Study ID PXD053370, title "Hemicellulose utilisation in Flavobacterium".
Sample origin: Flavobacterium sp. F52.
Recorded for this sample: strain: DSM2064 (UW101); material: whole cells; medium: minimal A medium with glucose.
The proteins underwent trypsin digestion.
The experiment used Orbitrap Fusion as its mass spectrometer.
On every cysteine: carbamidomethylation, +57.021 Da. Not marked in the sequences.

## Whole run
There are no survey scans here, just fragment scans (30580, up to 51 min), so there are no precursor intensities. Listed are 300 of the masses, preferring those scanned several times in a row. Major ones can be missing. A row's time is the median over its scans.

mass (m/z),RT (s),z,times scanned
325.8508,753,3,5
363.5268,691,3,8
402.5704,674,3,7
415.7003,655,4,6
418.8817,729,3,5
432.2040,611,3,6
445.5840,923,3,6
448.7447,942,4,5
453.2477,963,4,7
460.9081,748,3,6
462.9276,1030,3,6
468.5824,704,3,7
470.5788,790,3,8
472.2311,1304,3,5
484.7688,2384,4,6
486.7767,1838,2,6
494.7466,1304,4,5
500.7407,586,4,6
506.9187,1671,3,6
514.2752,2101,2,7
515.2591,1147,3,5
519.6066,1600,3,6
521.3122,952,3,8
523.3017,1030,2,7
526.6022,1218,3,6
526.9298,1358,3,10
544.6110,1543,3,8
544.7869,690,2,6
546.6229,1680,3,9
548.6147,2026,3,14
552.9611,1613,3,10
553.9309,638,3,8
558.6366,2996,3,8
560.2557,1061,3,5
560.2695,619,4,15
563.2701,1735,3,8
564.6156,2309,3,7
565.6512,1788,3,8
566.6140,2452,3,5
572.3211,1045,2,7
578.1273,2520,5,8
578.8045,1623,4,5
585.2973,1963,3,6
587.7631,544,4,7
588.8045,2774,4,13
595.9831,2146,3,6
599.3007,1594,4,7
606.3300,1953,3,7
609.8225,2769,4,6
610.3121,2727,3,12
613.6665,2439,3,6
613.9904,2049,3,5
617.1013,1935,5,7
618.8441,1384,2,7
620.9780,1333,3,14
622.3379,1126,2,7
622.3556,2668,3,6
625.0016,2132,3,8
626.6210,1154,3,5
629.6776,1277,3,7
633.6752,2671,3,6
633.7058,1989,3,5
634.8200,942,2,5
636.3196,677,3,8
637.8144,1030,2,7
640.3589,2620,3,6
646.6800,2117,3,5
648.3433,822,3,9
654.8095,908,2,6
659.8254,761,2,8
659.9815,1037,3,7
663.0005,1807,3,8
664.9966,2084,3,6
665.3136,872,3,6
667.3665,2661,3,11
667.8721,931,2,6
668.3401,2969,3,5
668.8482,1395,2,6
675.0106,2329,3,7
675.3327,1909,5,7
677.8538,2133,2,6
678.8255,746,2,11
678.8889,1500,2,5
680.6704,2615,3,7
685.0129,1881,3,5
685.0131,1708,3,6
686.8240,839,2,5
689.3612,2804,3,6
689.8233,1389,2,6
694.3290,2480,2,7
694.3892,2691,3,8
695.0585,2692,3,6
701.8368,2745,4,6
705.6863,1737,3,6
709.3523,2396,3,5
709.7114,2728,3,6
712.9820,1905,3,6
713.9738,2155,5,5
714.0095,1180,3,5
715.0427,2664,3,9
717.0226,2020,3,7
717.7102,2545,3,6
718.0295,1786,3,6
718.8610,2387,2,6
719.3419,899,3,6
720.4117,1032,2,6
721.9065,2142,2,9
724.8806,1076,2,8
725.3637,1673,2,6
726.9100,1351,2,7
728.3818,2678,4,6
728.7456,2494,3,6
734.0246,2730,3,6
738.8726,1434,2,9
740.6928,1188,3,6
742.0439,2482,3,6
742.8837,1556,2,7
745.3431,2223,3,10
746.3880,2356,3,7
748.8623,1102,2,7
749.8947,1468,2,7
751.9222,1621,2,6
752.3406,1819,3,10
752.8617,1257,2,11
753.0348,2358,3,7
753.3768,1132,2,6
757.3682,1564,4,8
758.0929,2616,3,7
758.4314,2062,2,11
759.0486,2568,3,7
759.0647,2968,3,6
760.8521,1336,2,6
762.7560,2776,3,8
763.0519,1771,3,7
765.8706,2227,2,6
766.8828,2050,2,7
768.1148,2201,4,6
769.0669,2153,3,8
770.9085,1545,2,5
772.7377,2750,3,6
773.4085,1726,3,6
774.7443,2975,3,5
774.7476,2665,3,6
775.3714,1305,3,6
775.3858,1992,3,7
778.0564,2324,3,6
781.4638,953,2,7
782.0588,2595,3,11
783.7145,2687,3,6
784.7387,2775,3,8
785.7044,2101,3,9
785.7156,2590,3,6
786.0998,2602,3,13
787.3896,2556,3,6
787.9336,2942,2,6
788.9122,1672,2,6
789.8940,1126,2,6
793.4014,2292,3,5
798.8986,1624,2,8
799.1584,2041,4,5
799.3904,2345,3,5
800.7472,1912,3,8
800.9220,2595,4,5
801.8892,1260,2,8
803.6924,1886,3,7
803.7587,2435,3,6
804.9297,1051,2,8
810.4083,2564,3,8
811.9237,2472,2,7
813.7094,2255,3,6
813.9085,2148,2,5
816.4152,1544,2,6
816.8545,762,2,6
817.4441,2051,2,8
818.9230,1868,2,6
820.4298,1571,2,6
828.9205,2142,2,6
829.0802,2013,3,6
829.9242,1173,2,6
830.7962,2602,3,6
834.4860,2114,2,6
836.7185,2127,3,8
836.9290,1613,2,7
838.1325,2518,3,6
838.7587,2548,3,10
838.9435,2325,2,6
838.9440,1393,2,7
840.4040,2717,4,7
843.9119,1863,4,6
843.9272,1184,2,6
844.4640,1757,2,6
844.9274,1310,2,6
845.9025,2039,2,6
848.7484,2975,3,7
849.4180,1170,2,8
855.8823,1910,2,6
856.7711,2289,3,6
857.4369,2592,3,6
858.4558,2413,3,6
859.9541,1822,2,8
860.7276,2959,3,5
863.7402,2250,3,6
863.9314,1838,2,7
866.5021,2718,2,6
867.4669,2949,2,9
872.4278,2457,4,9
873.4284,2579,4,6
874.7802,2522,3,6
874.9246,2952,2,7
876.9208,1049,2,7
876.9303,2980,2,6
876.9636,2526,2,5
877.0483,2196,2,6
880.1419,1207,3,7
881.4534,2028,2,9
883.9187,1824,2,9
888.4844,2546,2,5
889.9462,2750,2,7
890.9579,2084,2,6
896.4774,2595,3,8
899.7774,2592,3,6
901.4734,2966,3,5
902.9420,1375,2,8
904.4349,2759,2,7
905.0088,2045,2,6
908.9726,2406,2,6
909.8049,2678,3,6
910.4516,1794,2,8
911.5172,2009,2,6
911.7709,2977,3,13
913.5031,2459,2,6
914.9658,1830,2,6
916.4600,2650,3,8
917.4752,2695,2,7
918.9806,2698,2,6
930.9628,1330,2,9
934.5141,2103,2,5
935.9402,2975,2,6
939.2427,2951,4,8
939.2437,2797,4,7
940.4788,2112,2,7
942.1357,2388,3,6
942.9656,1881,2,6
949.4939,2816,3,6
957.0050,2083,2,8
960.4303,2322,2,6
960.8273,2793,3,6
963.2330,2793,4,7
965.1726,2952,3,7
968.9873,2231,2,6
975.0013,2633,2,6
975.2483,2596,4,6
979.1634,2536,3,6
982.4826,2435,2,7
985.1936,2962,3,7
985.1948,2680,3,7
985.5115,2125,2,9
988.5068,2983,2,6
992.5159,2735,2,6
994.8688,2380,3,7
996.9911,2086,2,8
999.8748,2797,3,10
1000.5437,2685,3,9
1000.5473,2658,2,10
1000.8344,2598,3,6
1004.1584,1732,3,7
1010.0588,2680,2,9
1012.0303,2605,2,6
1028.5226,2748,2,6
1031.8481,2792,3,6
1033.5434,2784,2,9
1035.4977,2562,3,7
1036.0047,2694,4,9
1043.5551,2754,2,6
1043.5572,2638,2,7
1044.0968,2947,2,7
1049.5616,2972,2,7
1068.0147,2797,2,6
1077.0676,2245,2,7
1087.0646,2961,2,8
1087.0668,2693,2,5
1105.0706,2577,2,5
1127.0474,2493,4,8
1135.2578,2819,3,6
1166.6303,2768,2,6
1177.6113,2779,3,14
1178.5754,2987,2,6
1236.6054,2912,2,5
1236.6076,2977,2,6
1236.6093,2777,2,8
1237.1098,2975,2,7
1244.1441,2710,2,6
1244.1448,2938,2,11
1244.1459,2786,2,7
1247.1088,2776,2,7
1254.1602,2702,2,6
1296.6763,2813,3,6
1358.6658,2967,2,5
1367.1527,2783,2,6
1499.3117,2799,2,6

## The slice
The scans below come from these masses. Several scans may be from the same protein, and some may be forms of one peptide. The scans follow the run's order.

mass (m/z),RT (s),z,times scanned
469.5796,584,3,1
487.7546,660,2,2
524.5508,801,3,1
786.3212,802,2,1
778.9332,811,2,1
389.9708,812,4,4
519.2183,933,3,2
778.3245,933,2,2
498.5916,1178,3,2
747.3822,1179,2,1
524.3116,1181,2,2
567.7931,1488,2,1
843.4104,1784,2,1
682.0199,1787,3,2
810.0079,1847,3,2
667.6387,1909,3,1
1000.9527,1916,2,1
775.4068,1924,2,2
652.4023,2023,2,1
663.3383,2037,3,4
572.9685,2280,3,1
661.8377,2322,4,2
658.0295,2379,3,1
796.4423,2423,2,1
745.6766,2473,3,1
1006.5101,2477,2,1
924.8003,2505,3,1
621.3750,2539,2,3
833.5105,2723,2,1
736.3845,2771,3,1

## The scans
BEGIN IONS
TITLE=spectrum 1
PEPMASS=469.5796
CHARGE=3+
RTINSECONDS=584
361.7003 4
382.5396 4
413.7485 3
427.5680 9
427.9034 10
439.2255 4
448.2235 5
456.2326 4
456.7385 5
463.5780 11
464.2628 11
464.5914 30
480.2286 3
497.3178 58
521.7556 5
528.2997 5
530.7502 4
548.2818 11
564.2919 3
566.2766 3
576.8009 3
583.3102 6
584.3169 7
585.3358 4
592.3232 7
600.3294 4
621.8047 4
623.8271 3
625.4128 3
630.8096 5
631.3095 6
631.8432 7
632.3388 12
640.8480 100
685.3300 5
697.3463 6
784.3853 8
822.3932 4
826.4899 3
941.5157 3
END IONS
Labelled peaks: y5 = 585.3358 | y6^2 = 361.7003 | b4 = 548.2818 | b5 = 685.3300 | b6 = 822.3932 | b7^2 = 480.2286 | b8^2 = 530.7502 | b10^2 = 630.8096 | b8-18^2 = 521.7556 | b10-18^2 = 621.8047 | parent-18^3 = 463.5780 | b10^2 M+1 = 631.3095
Candidates:
1. YLRDHHHTLSK, probability 99%

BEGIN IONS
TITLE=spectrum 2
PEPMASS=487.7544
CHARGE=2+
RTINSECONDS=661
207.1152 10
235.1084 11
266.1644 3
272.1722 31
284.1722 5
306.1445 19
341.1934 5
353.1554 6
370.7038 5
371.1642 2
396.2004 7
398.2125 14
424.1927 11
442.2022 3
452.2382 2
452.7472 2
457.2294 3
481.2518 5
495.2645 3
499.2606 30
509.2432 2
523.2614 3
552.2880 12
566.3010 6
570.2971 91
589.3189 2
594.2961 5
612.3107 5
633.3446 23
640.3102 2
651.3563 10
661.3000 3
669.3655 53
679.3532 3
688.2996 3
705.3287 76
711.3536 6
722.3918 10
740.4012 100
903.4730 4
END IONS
Labelled peaks: y2 = 284.1722 | y3 = 341.1934 | y4 = 398.2125 | y5 = 499.2606 | y6 = 570.2971 | y7 = 669.3655 | y8 = 740.4012 | y8^2 = 370.7038 | y9 = 903.4730 | y9^2 = 452.2382 | b2 = 235.1084 | b3 = 306.1445 | y5-18 = 481.2518 | y6-18 = 552.2880 | y7-18 = 651.3563 | y8-18 = 722.3918 | a2 = 207.1152 | int. TGGH = 353.1554
Candidates:
1. AYAVATGGHK, probability 99%

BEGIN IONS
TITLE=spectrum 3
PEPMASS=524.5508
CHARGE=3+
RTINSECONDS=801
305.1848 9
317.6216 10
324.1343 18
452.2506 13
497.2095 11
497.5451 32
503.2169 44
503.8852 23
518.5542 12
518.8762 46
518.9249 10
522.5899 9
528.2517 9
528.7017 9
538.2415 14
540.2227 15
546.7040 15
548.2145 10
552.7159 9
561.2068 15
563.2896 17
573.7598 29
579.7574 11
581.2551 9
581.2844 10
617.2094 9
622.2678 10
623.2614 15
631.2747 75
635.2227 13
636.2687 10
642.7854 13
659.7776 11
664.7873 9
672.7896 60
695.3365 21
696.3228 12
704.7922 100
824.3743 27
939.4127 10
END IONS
Labelled peaks: y3 = 305.1848 | y4 = 452.2506 | y5 = 581.2844 | y6 = 695.3365 | y7 = 824.3743 | y9^2 = 538.2415 | y10^2 = 573.7598 | y11^2 = 631.2747 | y12^2 = 704.7922 | b5^2 = 317.6216 | y5-18 = 563.2896 | y11-18^2 = 622.2678 | y12-64^2 = 672.7896 | parent-64^3 = 503.2169 | parent-18^3 = 518.5542 | parent-17^3 = 518.8762
Candidates:
1. YM(ox)DAHNENEFASK, probability 99%
Protein: Leucine--tRNA ligase (leuS, A0ABY0M2Y6, Flavobacterium anhuiense)

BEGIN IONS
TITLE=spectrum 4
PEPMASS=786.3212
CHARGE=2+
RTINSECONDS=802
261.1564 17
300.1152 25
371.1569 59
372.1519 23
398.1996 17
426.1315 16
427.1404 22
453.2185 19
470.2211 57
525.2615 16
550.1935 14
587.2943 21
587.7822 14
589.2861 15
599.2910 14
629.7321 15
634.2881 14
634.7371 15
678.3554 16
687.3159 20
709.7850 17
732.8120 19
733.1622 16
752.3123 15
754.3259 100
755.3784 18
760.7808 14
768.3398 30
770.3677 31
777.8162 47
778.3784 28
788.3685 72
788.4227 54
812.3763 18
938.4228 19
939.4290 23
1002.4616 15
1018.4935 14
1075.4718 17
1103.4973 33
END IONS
Labelled peaks: y8 = 938.4228 | y9 = 1075.4718 | b3 = 426.1315 | parent-64^2 = 754.3259 | parent-17^2 = 777.8162 | y8 M+1 = 939.4290
Candidates:
1. YM(ox)DAHNENEFASK, probability 90%
Protein: Leucine--tRNA ligase (leuS, A0ABY0M2Y6, Flavobacterium anhuiense)

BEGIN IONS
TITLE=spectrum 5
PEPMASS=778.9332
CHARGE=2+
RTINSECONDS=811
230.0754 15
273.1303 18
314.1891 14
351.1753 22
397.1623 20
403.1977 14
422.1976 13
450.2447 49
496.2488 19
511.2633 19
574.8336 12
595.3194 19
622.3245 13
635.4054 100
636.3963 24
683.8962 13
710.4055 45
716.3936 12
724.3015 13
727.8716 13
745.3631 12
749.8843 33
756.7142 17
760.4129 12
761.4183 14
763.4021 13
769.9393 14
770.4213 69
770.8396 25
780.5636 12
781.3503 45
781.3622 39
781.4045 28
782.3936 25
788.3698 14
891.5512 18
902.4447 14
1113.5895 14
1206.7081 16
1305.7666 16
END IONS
Labelled peaks: y5 = 635.4054 | y7 = 891.5512 | y10 = 1206.7081 | y11 = 1305.7666 | y12^2 = 710.4055 | b3 = 351.1753 | b4 = 450.2447 | parent-18^2 = 769.9393 | parent-17^2 = 770.4213
Candidates:
1. HNVVSEQKPLHIR, probability 99%
Protein: Signal transduction histidine kinase LytS (NU08_0169, A0A444W4R3, Flavobacterium anhuiense)

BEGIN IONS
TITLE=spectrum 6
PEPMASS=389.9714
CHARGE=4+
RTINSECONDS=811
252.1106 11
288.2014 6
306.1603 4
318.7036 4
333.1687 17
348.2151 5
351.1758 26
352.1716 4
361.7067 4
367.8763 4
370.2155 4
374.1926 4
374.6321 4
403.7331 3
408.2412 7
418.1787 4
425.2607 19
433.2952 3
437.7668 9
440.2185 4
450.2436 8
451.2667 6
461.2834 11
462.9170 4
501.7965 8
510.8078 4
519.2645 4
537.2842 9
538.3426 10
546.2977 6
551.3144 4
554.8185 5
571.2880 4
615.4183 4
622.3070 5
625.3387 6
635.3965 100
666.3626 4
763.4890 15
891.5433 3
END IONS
The same neutral mass as scan 5, in a different charge state and at about the same time. Recurring here: that scan's b3, b4, y5 and y7.
Labelled peaks: y2 = 288.2014 | y3 = 425.2607 | y4 = 538.3426 | y5 = 635.3965 | y6 = 763.4890 | y7 = 891.5433 | b2 = 252.1106 | b3 = 351.1758 | b4 = 450.2436 | y7-17^2 = 437.7668 | y8-18^2 = 501.7965 | b3-18 = 333.1687 | b5-18 = 519.2645 | int. PLHI = 461.2834
Candidates:
1. HNVVSEQKPLHIR, probability 99%
Protein: Signal transduction histidine kinase LytS (NU08_0169, A0A444W4R3, Flavobacterium anhuiense)

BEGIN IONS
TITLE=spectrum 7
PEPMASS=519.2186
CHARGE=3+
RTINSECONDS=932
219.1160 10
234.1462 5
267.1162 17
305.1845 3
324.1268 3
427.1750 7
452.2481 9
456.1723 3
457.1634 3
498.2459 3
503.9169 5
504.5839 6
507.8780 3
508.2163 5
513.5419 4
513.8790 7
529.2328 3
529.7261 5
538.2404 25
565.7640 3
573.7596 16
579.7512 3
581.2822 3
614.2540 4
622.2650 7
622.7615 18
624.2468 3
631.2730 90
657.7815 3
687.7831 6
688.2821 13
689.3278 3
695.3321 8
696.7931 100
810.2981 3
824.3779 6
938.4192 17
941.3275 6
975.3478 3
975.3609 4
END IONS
Relative to scan 3, this peptide measures about 16.00 Da lighter. Recurring here: that scan's y3, y4, y5, y6, y7, y9^2, y10^2 and y11^2. Shifted by that mass, divided by the ion's charge: that scan's y12^2 to 696.7931.
Labelled peaks: y2 = 234.1462 | y3 = 305.1845 | y4 = 452.2481 | y5 = 581.2822 | y6 = 695.3321 | y7 = 824.3779 | y8 = 938.4192 | y9^2 = 538.2404 | y10^2 = 573.7596 | y11^2 = 631.2730 | y12^2 = 696.7931 | b8 = 975.3609 | y9-18^2 = 529.2328 | y9-17^2 = 529.7261 | y11-18^2 = 622.2650 | y11-17^2 = 622.7615 | y12-18^2 = 687.7831 | y12-17^2 = 688.2821 | a2 = 267.1162 | parent-17^3 = 513.5419 | int. DAH = 324.1268 | parent-17^3 M+1 = 513.8790
Candidates:
1. YMDAHNENEFASK, probability 99%
Protein: Leucine--tRNA ligase (leuS, A0ABY0M2Y6, Flavobacterium anhuiense)

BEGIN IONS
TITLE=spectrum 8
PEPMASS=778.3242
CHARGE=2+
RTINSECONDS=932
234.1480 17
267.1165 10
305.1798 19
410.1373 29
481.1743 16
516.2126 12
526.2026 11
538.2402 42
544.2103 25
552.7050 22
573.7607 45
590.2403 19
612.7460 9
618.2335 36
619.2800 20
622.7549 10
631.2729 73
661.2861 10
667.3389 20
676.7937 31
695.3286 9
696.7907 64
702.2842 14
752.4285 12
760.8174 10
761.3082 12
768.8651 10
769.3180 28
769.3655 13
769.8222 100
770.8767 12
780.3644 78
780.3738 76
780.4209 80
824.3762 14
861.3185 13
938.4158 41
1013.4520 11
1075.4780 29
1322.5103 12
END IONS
Same neutral mass as scan 7, in a different charge state and at about the same time. The peaks in common include that scan's y3, y6, y7, y8, y9^2, y10^2, y11^2 and y12^2.
Labelled peaks: y2 = 234.1480 | y3 = 305.1798 | y6 = 695.3286 | y7 = 824.3762 | y8 = 938.4158 | y9 = 1075.4780 | y9^2 = 538.2402 | y10^2 = 573.7607 | y11^2 = 631.2729 | y12^2 = 696.7907 | b3 = 410.1373 | b4 = 481.1743 | b5 = 618.2335 | b7 = 861.3185 | b9^2 = 552.7050 | b11 = 1322.5103 | y11-17^2 = 622.7549 | a2 = 267.1165 | a5 = 590.2403 | parent-18^2 = 769.3180 | parent-17^2 = 769.8222
Candidates:
1. YMDAHNENEFASK, probability 99%
Protein: Leucine--tRNA ligase (leuS, A0ABY0M2Y6, Flavobacterium anhuiense)

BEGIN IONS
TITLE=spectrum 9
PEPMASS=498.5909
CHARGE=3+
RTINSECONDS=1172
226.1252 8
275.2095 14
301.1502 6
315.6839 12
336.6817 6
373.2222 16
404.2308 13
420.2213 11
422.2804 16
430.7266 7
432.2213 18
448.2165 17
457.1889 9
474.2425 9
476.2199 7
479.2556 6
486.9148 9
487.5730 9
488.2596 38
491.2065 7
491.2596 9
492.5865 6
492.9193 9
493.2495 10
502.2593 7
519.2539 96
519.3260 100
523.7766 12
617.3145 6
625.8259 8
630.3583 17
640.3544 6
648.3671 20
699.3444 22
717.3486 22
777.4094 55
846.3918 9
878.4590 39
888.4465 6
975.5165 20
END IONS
Labelled peaks: y2 = 275.2095 | y3 = 422.2804 | y4 = 519.3260 | y5 = 648.3671 | y6 = 777.4094 | y7 = 878.4590 | y8 = 975.5165 | y8^2 = 488.2596 | y9^2 = 523.7766 | y11^2 = 625.8259 | b3 = 301.1502 | b4 = 448.2165 | b5 = 519.2539 | b7 = 717.3486 | b8 = 846.3918 | y5-18 = 630.3583 | y5-18^2 = 315.6839 | y7-18^2 = 430.7266 | y8-18^2 = 479.2556 | y11-17^2 = 617.3145 | b7-18 = 699.3444 | a4 = 420.2213 | a5 = 491.2596 | parent-18^3 = 492.5865 | parent-17^3 = 492.9193 | int. PFK = 373.2222 | int. KGFA = 404.2308 | int. PTEE = 457.1889 | parent-17^3 M+1 = 493.2495
Candidates:
1. DKGFAPTEEPFKK, probability 99%
Protein: Leucine--tRNA ligase (leuS, A0ABY0M2Y6, Flavobacterium anhuiense)

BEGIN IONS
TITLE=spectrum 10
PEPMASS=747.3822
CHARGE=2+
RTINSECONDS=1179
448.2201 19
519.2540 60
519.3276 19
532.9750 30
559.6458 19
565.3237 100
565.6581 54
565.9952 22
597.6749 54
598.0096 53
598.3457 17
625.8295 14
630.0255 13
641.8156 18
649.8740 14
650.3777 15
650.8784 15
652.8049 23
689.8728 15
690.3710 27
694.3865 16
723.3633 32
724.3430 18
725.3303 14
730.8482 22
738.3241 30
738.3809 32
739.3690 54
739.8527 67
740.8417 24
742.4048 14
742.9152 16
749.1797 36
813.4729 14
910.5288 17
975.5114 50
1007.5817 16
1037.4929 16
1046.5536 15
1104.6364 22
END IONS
The same neutral mass as scan 9, at another charge and at about the same time. Recurring here: scan 9's b4, b5, y4, y8 and y11^2.
Labelled peaks: y4 = 519.3276 | y8 = 975.5114 | y9 = 1046.5536 | y11^2 = 625.8295 | y12^2 = 689.8728 | b4 = 448.2201 | b5 = 519.2540 | parent-18^2 = 738.3809
Candidates:
1. DKGFAPTEEPFKK, probability 90%
Protein: Leucine--tRNA ligase (leuS, A0ABY0M2Y6, Flavobacterium anhuiense)

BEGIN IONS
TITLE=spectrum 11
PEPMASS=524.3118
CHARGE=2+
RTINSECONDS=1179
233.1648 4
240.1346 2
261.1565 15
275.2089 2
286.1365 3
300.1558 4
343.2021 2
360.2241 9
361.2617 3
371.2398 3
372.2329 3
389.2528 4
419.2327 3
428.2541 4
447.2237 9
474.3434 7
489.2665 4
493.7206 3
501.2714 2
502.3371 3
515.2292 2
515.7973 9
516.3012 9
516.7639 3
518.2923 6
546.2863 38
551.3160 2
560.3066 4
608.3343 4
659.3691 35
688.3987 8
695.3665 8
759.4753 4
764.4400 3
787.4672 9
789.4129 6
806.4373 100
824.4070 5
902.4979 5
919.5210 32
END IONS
Labelled peaks: y2 = 261.1565 | y3 = 360.2241 | y4 = 489.2665 | y5 = 546.2863 | y6 = 659.3691 | y7 = 806.4373 | y8 = 919.5210 | b3 = 389.2528 | b4 = 502.3371 | b6 = 688.3987 | b7 = 787.4672 | y7-17 = 789.4129 | y8-17 = 902.4979 | b3-18 = 371.2398 | a3 = 361.2617 | a4 = 474.3434 | a7 = 759.4753 | parent-17^2 = 515.7973 | int. GEV = 286.1365 | int. LGE = 300.1558 | int. FLGE = 447.2237 | parent-17^2 M+1 = 516.3012
Candidates:
1. KIFLGEVNK, probability 99%

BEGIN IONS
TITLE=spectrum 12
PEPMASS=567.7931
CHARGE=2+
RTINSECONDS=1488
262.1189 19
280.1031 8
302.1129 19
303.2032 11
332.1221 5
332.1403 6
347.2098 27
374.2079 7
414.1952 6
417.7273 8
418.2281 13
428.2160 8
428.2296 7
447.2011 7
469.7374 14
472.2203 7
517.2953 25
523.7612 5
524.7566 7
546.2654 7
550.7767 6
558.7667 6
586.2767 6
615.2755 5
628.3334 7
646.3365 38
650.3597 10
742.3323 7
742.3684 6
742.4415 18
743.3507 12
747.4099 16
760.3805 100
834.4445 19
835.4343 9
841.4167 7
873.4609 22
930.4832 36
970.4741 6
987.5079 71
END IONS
Labelled peaks: y3 = 303.2032 | y4 = 418.2281 | y5 = 517.2953 | y6 = 646.3365 | y7 = 760.3805 | y8 = 873.4609 | y9 = 930.4832 | y10 = 987.5079 | b3 = 262.1189 | y6-18 = 628.3334 | y7-18 = 742.3684 | y7-17 = 743.3507 | y8-18^2 = 428.2296 | b5-17 = 472.2203 | int. GINE = 414.1952
Candidates:
1. FGGINEVDGVK, probability 99%

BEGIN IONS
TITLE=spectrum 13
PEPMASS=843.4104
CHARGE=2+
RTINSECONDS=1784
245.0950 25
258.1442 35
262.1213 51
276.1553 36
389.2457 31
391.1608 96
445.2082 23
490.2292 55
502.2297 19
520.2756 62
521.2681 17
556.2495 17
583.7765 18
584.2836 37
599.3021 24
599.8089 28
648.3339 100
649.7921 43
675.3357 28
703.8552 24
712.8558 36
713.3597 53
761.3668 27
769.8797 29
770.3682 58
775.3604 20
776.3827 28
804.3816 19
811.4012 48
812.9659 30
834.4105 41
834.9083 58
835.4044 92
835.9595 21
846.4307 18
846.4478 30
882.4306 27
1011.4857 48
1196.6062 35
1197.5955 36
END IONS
Labelled peaks: y2 = 276.1553 | y3 = 389.2457 | y4 = 520.2756 | y5 = 648.3339 | y6 = 811.4012 | y7 = 882.4306 | y8 = 1011.4857 | y10 = 1196.6062 | y12^2 = 712.8558 | y13^2 = 769.8797 | b2 = 262.1213 | b3 = 391.1608 | b4 = 490.2292 | b6 = 675.3357 | b7 = 804.3816 | b10^2 = 583.7765 | b13^2 = 770.3682 | y2-18 = 258.1442 | y12-18^2 = 703.8552 | b2-17 = 245.0950 | b13-18^2 = 761.3668 | parent-18^2 = 834.4105 | parent-17^2 = 834.9083 | int. QMLE = 502.2297 | y12^2 M+1 = 713.3597 | parent-17^2 M+1 = 835.4044
Candidates:
1. FNEVGKEAYQMLEK, probability 95%

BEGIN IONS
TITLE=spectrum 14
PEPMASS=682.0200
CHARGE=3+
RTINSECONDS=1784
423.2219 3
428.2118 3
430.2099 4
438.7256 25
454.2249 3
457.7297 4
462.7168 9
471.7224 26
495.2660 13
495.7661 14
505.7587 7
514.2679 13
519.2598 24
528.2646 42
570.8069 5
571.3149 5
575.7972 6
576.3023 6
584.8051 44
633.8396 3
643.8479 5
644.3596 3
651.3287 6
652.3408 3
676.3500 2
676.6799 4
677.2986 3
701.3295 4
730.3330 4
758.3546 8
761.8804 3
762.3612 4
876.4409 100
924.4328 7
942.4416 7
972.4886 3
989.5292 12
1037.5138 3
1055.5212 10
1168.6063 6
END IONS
Labelled peaks: y3 = 423.2219 | y5 = 651.3287 | y7 = 876.4409 | y7^2 = 438.7256 | y8 = 989.5292 | y8^2 = 495.2660 | y11^2 = 643.8479 | b6 = 701.3295 | b7 = 758.3546 | b8^2 = 428.2118 | b9 = 942.4416 | b9^2 = 471.7224 | b10 = 1055.5212 | b10^2 = 528.2646 | b11 = 1168.6063 | b11^2 = 584.8051 | b14^2 = 761.8804 | y6-17 = 762.3612 | y7-17^2 = 430.2099 | y8-17 = 972.4886 | b9-18 = 924.4328 | b9-18^2 = 462.7168 | b10-18 = 1037.5138 | b10-18^2 = 519.2598 | b11-18^2 = 575.7972 | parent-17^3 = 676.3500 | int. PQEV = 454.2249 | int. PQEVFE = 730.3330 | y8^2 M+1 = 495.7661 | b11-18^2 M+1 = 576.3023 | parent-17^3 M+1 = 676.6799
Candidates:
1. KHNYSAGPSILPQEVFEK, probability 99%
Protein: Phosphoserine aminotransferase (serC, A0A444VUA8, Flavobacterium anhuiense)

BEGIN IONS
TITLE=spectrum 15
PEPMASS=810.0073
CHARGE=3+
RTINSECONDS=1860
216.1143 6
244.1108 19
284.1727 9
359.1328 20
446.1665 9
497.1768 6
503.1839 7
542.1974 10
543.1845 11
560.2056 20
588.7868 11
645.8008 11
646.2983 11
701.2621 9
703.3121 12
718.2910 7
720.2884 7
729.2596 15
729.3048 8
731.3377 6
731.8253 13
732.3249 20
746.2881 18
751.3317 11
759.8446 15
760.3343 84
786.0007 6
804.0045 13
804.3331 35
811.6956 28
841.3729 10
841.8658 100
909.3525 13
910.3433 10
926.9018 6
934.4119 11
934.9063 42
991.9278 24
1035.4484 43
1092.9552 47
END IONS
Labelled peaks: no ion series assigned
Candidates: none found
Some peaks fit a peptide that may have been co-isolated: GWDSNWYGGNDYGDKLAEDHK [z=3] - y2 = 284.1727 | b3 = 359.1328 | b4 = 446.1665 | b5 = 560.2056 | b6 = 746.2881 | b7 = 909.3525

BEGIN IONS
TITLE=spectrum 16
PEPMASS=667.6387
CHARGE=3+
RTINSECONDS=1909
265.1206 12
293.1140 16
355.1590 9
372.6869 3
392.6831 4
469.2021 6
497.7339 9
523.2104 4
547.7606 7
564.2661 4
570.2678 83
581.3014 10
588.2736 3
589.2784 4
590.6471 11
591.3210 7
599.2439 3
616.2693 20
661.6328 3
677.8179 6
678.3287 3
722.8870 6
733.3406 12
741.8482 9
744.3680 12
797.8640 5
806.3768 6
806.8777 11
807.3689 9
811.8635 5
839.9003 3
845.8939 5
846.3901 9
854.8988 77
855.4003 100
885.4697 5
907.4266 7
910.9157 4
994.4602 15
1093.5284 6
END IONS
Labelled peaks: y4 = 581.3014 | y5 = 744.3680 | y5^2 = 372.6869 | y6 = 907.4266 | y7 = 994.4602 | y7^2 = 497.7339 | y8 = 1093.5284 | y10^2 = 677.8179 | y11^2 = 741.8482 | y12^2 = 806.3768 | y13^2 = 854.8988 | y13^3 = 570.2678 | b2 = 293.1140 | y11-17^2 = 733.3406 | y12-17^2 = 797.8640 | y13-18^2 = 845.8939 | y13-17^2 = 846.3901 | y14-17^2 = 910.9157 | a2 = 265.1206 | parent-18^3 = 661.6328 | int. PEQ = 355.1590 | int. PEQN = 469.2021 | int. PEQNF = 616.2693 | y12^2 M+1 = 806.8777 | y13^2 M+1 = 855.4003
Candidates:
1. YEPEQNFVSYYYKDR, probability 99%

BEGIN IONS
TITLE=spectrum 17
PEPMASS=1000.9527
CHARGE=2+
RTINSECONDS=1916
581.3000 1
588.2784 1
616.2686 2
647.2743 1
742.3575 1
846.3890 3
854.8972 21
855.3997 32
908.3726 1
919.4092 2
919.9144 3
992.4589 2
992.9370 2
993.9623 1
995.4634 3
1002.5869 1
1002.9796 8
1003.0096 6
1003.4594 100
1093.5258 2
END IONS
Same neutral mass as scan 16, at another charge and at about the same time. Recurring here: scan 16's y4, y8 and y13^2.
Labelled peaks: y4 = 581.3000 | y8 = 1093.5258 | y13^2 = 854.8972 | y14^2 = 919.4092 | b7 = 908.3726 | y13-17^2 = 846.3890 | y13^2 M+1 = 855.3997 | y14^2 M+1 = 919.9144
Candidates:
1. YEPEQNFVSYYYKDR, probability 90%

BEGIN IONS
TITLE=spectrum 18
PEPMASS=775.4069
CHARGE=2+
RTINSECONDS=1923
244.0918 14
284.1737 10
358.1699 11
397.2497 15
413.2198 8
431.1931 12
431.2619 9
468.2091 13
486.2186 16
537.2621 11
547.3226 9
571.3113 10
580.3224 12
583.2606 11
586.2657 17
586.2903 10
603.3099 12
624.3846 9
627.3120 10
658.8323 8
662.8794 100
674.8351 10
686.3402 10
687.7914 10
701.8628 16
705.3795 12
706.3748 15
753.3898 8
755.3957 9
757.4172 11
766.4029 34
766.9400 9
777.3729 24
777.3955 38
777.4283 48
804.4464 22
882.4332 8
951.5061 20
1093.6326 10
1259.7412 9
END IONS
Labelled peaks: y6 = 705.3795 | y7 = 804.4464 | y8 = 951.5061 | b2 = 244.0918 | b4 = 486.2186 | b4-18 = 468.2091 | parent-18^2 = 766.4029
Candidates:
1. ENIELFVAETEKK, probability 90%

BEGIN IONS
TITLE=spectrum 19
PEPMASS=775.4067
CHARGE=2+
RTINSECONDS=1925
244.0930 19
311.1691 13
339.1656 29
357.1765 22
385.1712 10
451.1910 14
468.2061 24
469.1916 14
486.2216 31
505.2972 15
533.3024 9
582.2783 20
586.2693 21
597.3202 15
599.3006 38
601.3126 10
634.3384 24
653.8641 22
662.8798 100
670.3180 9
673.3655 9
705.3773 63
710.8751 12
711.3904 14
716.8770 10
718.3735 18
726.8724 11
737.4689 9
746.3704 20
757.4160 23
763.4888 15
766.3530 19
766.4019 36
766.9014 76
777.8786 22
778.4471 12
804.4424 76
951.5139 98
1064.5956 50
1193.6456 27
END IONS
The same precursor as scan 18 and at about the same time. Recurring here: that scan's b2, b4, y6, y7 and y8.
Labelled peaks: y4 = 505.2972 | y5 = 634.3384 | y6 = 705.3773 | y7 = 804.4424 | y8 = 951.5139 | y9 = 1064.5956 | y10 = 1193.6456 | y10^2 = 597.3202 | y11^2 = 653.8641 | b2 = 244.0930 | b3 = 357.1765 | b4 = 486.2216 | b5 = 599.3006 | b6 = 746.3704 | b3-18 = 339.1656 | b4-18 = 468.2061 | b4-17 = 469.1916 | b5-17 = 582.2783 | a6 = 718.3735 | parent-18^2 = 766.4019 | parent-17^2 = 766.9014
Candidates:
1. ENIELFVAETEKK, probability 99%

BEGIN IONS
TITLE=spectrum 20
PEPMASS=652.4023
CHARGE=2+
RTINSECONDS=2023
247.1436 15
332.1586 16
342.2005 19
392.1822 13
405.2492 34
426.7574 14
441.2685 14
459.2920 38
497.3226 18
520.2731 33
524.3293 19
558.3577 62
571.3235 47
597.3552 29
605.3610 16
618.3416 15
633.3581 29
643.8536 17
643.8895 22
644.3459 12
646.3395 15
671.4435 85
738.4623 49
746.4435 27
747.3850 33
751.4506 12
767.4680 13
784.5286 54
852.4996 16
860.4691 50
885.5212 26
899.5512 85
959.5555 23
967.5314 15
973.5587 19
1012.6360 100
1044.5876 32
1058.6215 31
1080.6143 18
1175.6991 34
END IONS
Labelled peaks: y5 = 459.2920 | y6 = 558.3577 | y7 = 671.4435 | y8 = 784.5286 | y9 = 899.5512 | y10 = 1012.6360 | y11 = 1175.6991 | b3 = 405.2492 | b4 = 520.2731 | b5 = 633.3581 | b6 = 746.4435 | b9 = 959.5555 | b10 = 1058.6215 | a5 = 605.3610 | parent-17^2 = 643.8895 | int. IDI = 342.2005 | int. YID = 392.1822 | int. DIIV = 441.2685
Candidates:
1. KYIDIIVGGVVK, probability 99%
Probable co-eluting peptide: YPAILTDEVVGK [z=2] - b3 = 332.1586 | y6 = 646.3395 | y7 = 747.3850 | y8 = 860.4691 | y9 = 973.5587 | y10 = 1044.5876

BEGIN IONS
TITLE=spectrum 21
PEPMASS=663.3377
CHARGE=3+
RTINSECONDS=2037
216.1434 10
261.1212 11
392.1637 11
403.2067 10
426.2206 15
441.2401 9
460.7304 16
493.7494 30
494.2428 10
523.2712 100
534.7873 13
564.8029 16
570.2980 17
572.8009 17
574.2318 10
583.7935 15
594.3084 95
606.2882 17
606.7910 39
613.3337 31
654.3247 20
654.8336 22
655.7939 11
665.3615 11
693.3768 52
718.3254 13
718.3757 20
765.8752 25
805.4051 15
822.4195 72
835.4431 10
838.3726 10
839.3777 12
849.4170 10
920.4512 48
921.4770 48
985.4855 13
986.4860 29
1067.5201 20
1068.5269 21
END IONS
Labelled peaks: y3 = 426.2206 | y4 = 523.2712 | y5 = 594.3084 | y6 = 693.3768 | y7 = 822.4195 | y8 = 921.4770 | y9^2 = 534.7873 | y10^2 = 570.2980 | y13^2 = 765.8752 | b6 = 718.3757 | b7 = 849.4170 | b8 = 920.4512 | b8^2 = 460.7304 | b9 = 1067.5201 | b10^2 = 583.7935 | int. PY = 261.1212 | int. PYM = 392.1637 | b9 M+1 = 1068.5269
Candidates:
1. SKIEPYMAFVEVAPHNR, probability 99%

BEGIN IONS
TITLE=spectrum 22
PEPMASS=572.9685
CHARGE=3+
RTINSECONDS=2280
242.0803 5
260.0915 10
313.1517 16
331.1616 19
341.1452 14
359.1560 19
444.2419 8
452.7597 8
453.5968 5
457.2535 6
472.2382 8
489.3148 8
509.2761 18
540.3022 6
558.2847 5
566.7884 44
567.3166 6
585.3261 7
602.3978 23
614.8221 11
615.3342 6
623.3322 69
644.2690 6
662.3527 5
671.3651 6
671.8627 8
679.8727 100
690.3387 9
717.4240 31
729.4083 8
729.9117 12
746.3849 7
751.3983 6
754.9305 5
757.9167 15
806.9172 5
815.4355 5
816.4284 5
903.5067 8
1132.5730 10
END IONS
Labelled peaks: y4 = 489.3148 | y5 = 602.3978 | y6 = 717.4240 | y7 = 903.5067 | y8^2 = 509.2761 | y9 = 1132.5730 | y9^2 = 566.7884 | y10^2 = 623.3322 | y11^2 = 679.8727 | y12^2 = 729.4083 | y13^2 = 757.9167 | y14^2 = 815.4355 | b3 = 260.0915 | b4 = 359.1560 | b5 = 472.2382 | b6 = 585.3261 | y9-17^2 = 558.2847 | y10-17^2 = 614.8221 | y11-17^2 = 671.3651 | y14-17^2 = 806.9172 | b3-18 = 242.0803 | b4-18 = 341.1452 | b6-18 = 567.3166 | a4 = 331.1616 | a5 = 444.2419 | y11-17^2 M+1 = 671.8627 | y12^2 M+1 = 729.9117
Candidates:
1. SN(deam)GVILDNWDLSVKR, probability 99%

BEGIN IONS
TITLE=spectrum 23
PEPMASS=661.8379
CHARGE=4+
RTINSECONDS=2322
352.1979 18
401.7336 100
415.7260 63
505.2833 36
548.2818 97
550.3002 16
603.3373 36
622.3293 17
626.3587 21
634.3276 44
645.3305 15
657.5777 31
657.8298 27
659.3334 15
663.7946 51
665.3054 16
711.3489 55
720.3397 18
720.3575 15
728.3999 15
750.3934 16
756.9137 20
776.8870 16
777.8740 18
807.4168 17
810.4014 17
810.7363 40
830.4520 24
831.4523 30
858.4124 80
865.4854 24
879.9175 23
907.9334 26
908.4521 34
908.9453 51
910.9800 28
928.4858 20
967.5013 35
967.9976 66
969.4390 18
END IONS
Labelled peaks: y5 = 548.2818 | y6 = 711.3489 | y9 = 969.4390 | y12^2 = 663.7946 | y13^2 = 720.3397 | y14^2 = 776.8870 | y15^2 = 858.4124 | y16^2 = 907.9334 | y21^3 = 810.4014 | b5 = 634.3276 | b7 = 830.4520 | b7^2 = 415.7260 | b10^2 = 603.3373 | b12^2 = 728.3999 | b13^2 = 756.9137 | b17^2 = 967.5013 | b17^3 = 645.3305 | parent-17^4 = 657.5777 | parent-17^4 M+1 = 657.8298 | y21^3 M+1 = 810.7363 | b17^2 M+1 = 967.9976
Candidates:
1. SKDRFPVVYLLHGYSGNYGSWAK, probability 99%

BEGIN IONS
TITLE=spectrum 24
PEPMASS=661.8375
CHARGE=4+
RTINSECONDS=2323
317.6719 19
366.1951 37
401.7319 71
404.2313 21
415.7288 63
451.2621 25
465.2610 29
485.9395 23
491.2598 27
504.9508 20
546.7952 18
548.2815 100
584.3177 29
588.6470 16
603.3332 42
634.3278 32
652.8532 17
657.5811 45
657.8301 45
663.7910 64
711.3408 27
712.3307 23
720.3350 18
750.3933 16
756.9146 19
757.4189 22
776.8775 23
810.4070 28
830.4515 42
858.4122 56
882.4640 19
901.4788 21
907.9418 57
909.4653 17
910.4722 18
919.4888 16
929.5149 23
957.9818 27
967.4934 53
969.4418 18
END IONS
Same precursor as scan 23 and at about the same time. The peaks in common include that scan's y6, y9, y12^2, y13^2, y14^2, y15^2, y16^2 and y21^3.
Labelled peaks: y3 = 404.2313 | y4 = 491.2598 | y5 = 548.2815 | y6 = 711.3408 | y9 = 969.4418 | y12^2 = 663.7910 | y13^2 = 720.3350 | y14^2 = 776.8775 | y15^2 = 858.4122 | y16^2 = 907.9418 | y21^3 = 810.4070 | b5 = 634.3278 | b5^2 = 317.6719 | b6^2 = 366.1951 | b7 = 830.4515 | b7^2 = 415.7288 | b8 = 929.5149 | b8^2 = 465.2610 | b9^2 = 546.7952 | b10^2 = 603.3332 | b12^3 = 485.9395 | b13^2 = 756.9146 | b13^3 = 504.9508 | b16^2 = 910.4722 | b17^2 = 967.4934 | b16-18^2 = 901.4788 | parent-17^4 = 657.5811 | parent-17^4 M+1 = 657.8301 | b13^2 M+1 = 757.4189
Candidates:
1. SKDRFPVVYLLHGYSGNYGSWAK, probability 99%

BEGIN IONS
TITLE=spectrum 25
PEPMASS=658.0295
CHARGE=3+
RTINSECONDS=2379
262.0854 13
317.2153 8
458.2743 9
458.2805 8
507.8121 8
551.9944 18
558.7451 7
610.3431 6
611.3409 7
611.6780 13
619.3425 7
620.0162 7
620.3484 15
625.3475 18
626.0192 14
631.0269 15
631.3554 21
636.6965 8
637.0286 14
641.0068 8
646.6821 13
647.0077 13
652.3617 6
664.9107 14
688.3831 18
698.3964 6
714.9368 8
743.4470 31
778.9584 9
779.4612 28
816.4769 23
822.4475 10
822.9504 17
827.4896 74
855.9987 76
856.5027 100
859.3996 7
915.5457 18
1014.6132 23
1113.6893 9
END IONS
Labelled peaks: y3 = 317.2153 | y6 = 688.3831 | y7 = 816.4769 | y8 = 915.5457 | y8^2 = 458.2805 | y9 = 1014.6132 | y9^2 = 507.8121 | y10 = 1113.6893 | y13^2 = 714.9368 | y14^2 = 743.4470 | y15^2 = 778.9584 | y16^2 = 827.4896 | y16^3 = 551.9944 | y17^2 = 855.9987 | y18^3 = 620.0162 | b2 = 262.0854 | b9 = 859.3996 | parent-64^3 = 636.6965 | parent-17^3 = 652.3617 | y18^3 M+1 = 620.3484 | parent-64^3 M+1 = 637.0286 | y17^2 M+1 = 856.5027
Candidates:
1. NM(ox)GPAGTTLVVVKEEILGK, probability 99%
Protein: Phosphoserine aminotransferase (serC, A0A444VUA8, Flavobacterium anhuiense)

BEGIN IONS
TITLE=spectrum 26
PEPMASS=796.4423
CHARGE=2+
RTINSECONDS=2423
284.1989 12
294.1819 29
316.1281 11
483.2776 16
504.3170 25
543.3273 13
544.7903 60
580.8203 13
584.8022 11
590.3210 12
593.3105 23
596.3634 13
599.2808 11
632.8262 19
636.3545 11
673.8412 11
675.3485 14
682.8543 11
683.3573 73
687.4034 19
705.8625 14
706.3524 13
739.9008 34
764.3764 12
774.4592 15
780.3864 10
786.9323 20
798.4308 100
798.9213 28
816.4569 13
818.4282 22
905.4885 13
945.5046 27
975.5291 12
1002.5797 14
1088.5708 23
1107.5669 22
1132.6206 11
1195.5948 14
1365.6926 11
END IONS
Labelled peaks: y2 = 294.1819 | y4 = 504.3170 | y6 = 774.4592 | y8 = 1002.5797 | y11 = 1365.6926 | y11^2 = 683.3573 | y12^2 = 739.9008 | b5 = 590.3210 | b7 = 818.4282 | b9 = 1088.5708 | b9^2 = 544.7903 | b10^2 = 593.3105 | b10-17^2 = 584.8022
Candidates:
1. LLYAEIDRNPLFK, probability 99%
Protein: Phosphoserine aminotransferase (serC, A0A444VUA8, Flavobacterium anhuiense)

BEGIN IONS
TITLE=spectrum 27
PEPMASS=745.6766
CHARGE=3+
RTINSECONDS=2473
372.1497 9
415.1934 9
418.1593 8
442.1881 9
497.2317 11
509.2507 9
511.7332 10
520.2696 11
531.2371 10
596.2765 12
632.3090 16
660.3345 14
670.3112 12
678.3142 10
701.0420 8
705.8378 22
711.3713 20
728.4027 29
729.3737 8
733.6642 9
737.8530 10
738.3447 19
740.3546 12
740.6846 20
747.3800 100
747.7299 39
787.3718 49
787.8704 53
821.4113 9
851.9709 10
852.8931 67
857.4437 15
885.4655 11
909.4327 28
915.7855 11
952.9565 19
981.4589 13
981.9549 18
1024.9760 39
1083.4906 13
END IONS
Labelled peaks: y10^2 = 632.3090 | y11^2 = 705.8378 | y12^2 = 787.3718 | y13^2 = 852.8931 | y14^2 = 909.4327 | y15^2 = 952.9565 | y16^2 = 981.4589 | y17^2 = 1024.9760 | b5 = 418.1593 | b6 = 531.2371 | y12^2 M+1 = 787.8704 | y16^2 M+1 = 981.9549
Candidates:
1. ADSGSIMYFEFEHVFKGDR, probability 90%

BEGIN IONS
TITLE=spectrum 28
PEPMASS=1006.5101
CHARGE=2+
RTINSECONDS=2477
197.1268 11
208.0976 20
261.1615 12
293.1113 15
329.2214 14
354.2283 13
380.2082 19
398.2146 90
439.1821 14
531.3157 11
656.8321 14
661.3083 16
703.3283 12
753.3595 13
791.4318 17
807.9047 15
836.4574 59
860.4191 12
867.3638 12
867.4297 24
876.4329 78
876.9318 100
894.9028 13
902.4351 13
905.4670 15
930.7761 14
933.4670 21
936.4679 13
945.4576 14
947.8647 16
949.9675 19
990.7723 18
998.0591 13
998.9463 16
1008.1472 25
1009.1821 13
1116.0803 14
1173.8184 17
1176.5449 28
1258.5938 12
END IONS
Labelled peaks: y10 = 1176.5449 | y14^2 = 807.9047 | y15^2 = 876.4329 | y16^2 = 949.9675 | b2 = 261.1615 | b3 = 398.2146 | b7 = 836.4574 | b11^2 = 656.8321 | b16^2 = 933.4670 | y15-18^2 = 867.4297 | b3-18 = 380.2082 | int. YE = 293.1113 | y15^2 M+1 = 876.9318
Candidates:
1. IFHPDLLPSYEFTFASK, probability 90%

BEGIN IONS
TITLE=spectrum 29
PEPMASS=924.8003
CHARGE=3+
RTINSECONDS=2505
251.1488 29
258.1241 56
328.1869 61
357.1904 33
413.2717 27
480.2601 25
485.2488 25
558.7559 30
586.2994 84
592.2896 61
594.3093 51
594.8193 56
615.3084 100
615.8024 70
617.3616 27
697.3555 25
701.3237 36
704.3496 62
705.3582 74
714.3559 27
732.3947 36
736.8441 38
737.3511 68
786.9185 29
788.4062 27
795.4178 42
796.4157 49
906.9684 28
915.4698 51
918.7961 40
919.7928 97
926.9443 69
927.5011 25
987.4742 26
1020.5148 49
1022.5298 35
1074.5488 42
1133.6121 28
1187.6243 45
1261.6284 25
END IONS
Labelled peaks: y5 = 617.3616 | y8^2 = 480.2601 | y9 = 1074.5488 | y10 = 1187.6243 | y10^2 = 594.3093 | y22^2 = 1261.6284 | b2 = 251.1488 | b8 = 987.4742 | b9^2 = 558.7559 | b10^2 = 615.3084 | b12^2 = 701.3237 | b13^2 = 736.8441 | b6-18 = 705.3582 | parent-18^3 = 918.7961 | b13^2 M+1 = 737.3511
Candidates:
1. HLTIEETYELGDAILDNDLNEVKK, probability 90%
Protein: XTP/dITP diphosphohydrolase (SAMN02927916_1402, A0ABY0LHU6, Flavobacterium anhuiense)

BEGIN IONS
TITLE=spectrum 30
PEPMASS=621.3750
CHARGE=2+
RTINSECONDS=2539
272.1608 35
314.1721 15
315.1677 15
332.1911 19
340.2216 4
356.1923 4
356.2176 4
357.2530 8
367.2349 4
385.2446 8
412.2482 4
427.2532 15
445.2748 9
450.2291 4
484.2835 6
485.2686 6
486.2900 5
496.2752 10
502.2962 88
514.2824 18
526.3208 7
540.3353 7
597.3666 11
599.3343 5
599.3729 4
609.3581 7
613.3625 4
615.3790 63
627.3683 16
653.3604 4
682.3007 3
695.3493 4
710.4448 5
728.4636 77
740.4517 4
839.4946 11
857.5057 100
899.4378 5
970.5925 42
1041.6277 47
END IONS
Labelled peaks: y3 = 332.1911 | y4 = 445.2748 | y5 = 502.2962 | y6 = 615.3790 | y7 = 728.4636 | y8 = 857.5057 | y9 = 970.5925 | y10 = 1041.6277 | b3 = 272.1608 | b4 = 385.2446 | b5 = 514.2824 | b6 = 627.3683 | b7 = 740.4517 | y3-17 = 315.1677 | y5-17 = 485.2686 | y8-18 = 839.4946 | b4-18 = 367.2349 | b5-18 = 496.2752 | b6-18 = 609.3581 | a5 = 486.2900 | a6 = 599.3729 | int. ALE = 314.1721 | int. GLQG = 356.1923 | int. LEL = 356.2176 | int. LALE = 427.2532
Candidates:
1. SLALELLGLQGK, probability 99%
Protein: Phosphoserine aminotransferase (serC, A0A444VUA8, Flavobacterium anhuiense)

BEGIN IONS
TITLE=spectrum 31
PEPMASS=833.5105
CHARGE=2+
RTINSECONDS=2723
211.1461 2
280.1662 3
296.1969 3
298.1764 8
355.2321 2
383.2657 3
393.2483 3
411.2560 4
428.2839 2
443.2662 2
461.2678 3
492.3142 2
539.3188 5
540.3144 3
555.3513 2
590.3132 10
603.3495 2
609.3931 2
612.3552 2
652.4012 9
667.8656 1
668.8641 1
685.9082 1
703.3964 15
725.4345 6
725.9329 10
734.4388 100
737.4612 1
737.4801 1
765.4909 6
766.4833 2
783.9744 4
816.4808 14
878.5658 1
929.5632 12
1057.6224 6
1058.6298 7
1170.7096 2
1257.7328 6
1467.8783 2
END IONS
Labelled peaks: y4 = 461.2678 | y5 = 590.3132 | y6 = 703.3964 | y7 = 816.4808 | y8 = 929.5632 | y9 = 1057.6224 | y10 = 1170.7096 | y11 = 1257.7328 | y12^2 = 685.9082 | y13 = 1467.8783 | y13^2 = 734.4388 | y14^2 = 783.9744 | b3 = 296.1969 | b6 = 609.3931 | b7 = 737.4612 | y4-18 = 443.2662 | y13-18^2 = 725.4345 | y13-17^2 = 725.9329 | int. PLS-18 = 280.1662 | int. PLS = 298.1764 | int. LQL = 355.2321 | int. PLSL = 411.2560 | int. PLSLQ = 539.3188 | int. PLSLQL = 652.4012 | y9 M+1 = 1058.6298
Candidates:
1. VVPLSLQLLLENTVK, probability 99%
Protein: Signal transduction histidine kinase LytS (NU08_0169, A0A444W4R3, Flavobacterium anhuiense)

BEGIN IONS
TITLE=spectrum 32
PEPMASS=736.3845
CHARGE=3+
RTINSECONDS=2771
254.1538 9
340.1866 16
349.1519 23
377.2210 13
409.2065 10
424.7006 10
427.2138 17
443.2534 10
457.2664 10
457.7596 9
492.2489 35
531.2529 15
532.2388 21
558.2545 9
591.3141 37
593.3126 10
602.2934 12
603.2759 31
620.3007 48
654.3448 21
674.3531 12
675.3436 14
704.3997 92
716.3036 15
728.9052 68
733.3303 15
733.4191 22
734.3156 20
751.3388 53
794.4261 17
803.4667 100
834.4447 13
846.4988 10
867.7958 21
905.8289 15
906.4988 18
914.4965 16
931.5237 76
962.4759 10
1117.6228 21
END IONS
Labelled peaks: y3 = 377.2210 | y4 = 492.2489 | y5 = 591.3141 | y6 = 704.3997 | y7 = 803.4667 | y8 = 931.5237 | y10 = 1117.6228 | y13^2 = 728.9052 | y14^2 = 794.4261 | b6 = 620.3007 | b7 = 751.3388 | y8-17 = 914.4965 | y8-18^2 = 457.2664 | b5-18 = 531.2529 | b5-17 = 532.2388 | b6-18 = 602.2934 | b6-17 = 603.2759 | b7-18 = 733.3303 | b7-17 = 734.3156 | int. PIE = 340.1866 | int. YNA = 349.1519 | int. PIES = 427.2138 | int. PIESVQ = 654.3448
Candidates:
1. ASIYNAMPIESVQVLVDVMK, probability 90%
Protein: Phosphoserine aminotransferase (serC, A0A444VUA8, Flavobacterium anhuiense)

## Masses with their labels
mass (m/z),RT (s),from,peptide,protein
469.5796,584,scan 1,YLRDHHHTLSK,-
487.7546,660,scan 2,AYAVATGGHK,-
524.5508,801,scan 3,YM(ox)DAHNENEFASK,leuS
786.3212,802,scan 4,YM(ox)DAHNENEFASK,leuS
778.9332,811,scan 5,HNVVSEQKPLHIR,Signal transduction histidine kinase LytS (A0A444W4R3)
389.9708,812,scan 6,HNVVSEQKPLHIR,Signal transduction histidine kinase LytS (A0A444W4R3)
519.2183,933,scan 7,YMDAHNENEFASK,leuS
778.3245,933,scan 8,YMDAHNENEFASK,leuS
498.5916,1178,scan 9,DKGFAPTEEPFKK,leuS
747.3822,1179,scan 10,DKGFAPTEEPFKK,leuS
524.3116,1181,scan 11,KIFLGEVNK,-
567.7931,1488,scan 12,FGGINEVDGVK,-
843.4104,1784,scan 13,FNEVGKEAYQMLEK,-
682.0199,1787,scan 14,KHNYSAGPSILPQEVFEK,serC
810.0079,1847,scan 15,unknown,-
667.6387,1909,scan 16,YEPEQNFVSYYYKDR,-
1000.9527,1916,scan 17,YEPEQNFVSYYYKDR,-
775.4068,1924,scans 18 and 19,ENIELFVAETEKK,-
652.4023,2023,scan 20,KYIDIIVGGVVK,-
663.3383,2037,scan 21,SKIEPYMAFVEVAPHNR,-
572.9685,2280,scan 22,SN(deam)GVILDNWDLSVKR,-
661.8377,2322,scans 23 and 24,SKDRFPVVYLLHGYSGNYGSWAK,-
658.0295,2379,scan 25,NM(ox)GPAGTTLVVVKEEILGK,serC
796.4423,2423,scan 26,LLYAEIDRNPLFK,serC
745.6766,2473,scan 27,ADSGSIMYFEFEHVFKGDR,-
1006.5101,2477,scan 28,IFHPDLLPSYEFTFASK,-
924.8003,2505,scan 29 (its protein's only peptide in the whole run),HLTIEETYELGDAILDNDLNEVKK,XTP/dITP diphosphohydrolase (A0ABY0LHU6) (rests on one peptide)
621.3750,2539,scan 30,SLALELLGLQGK,serC
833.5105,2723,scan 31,VVPLSLQLLLENTVK,Signal transduction histidine kinase LytS (A0A444W4R3)
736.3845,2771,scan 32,ASIYNAMPIESVQVLVDVMK,serC

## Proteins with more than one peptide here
- Scans 3, 4, 7, 8, 9 and 10: 2 peptides of Leucine--tRNA ligase (leuS, A0ABY0M2Y6, Flavobacterium anhuiense). These scans cover residues 587-599 and 634-646 of its 954 residues.
- Scans 5, 6 and 31: 2 peptides of Signal transduction histidine kinase LytS (NU08_0169, A0A444W4R3, Flavobacterium anhuiense). These scans cover residues 254-281 of its 445 residues.
- Scans 14, 25, 26, 30 and 32: 5 peptides of Phosphoserine aminotransferase (serC, A0A444VUA8, Flavobacterium anhuiense). These scans cover residues 3-20, 54-65, 194-212, 270-282 and 331-350 of its 356 residues.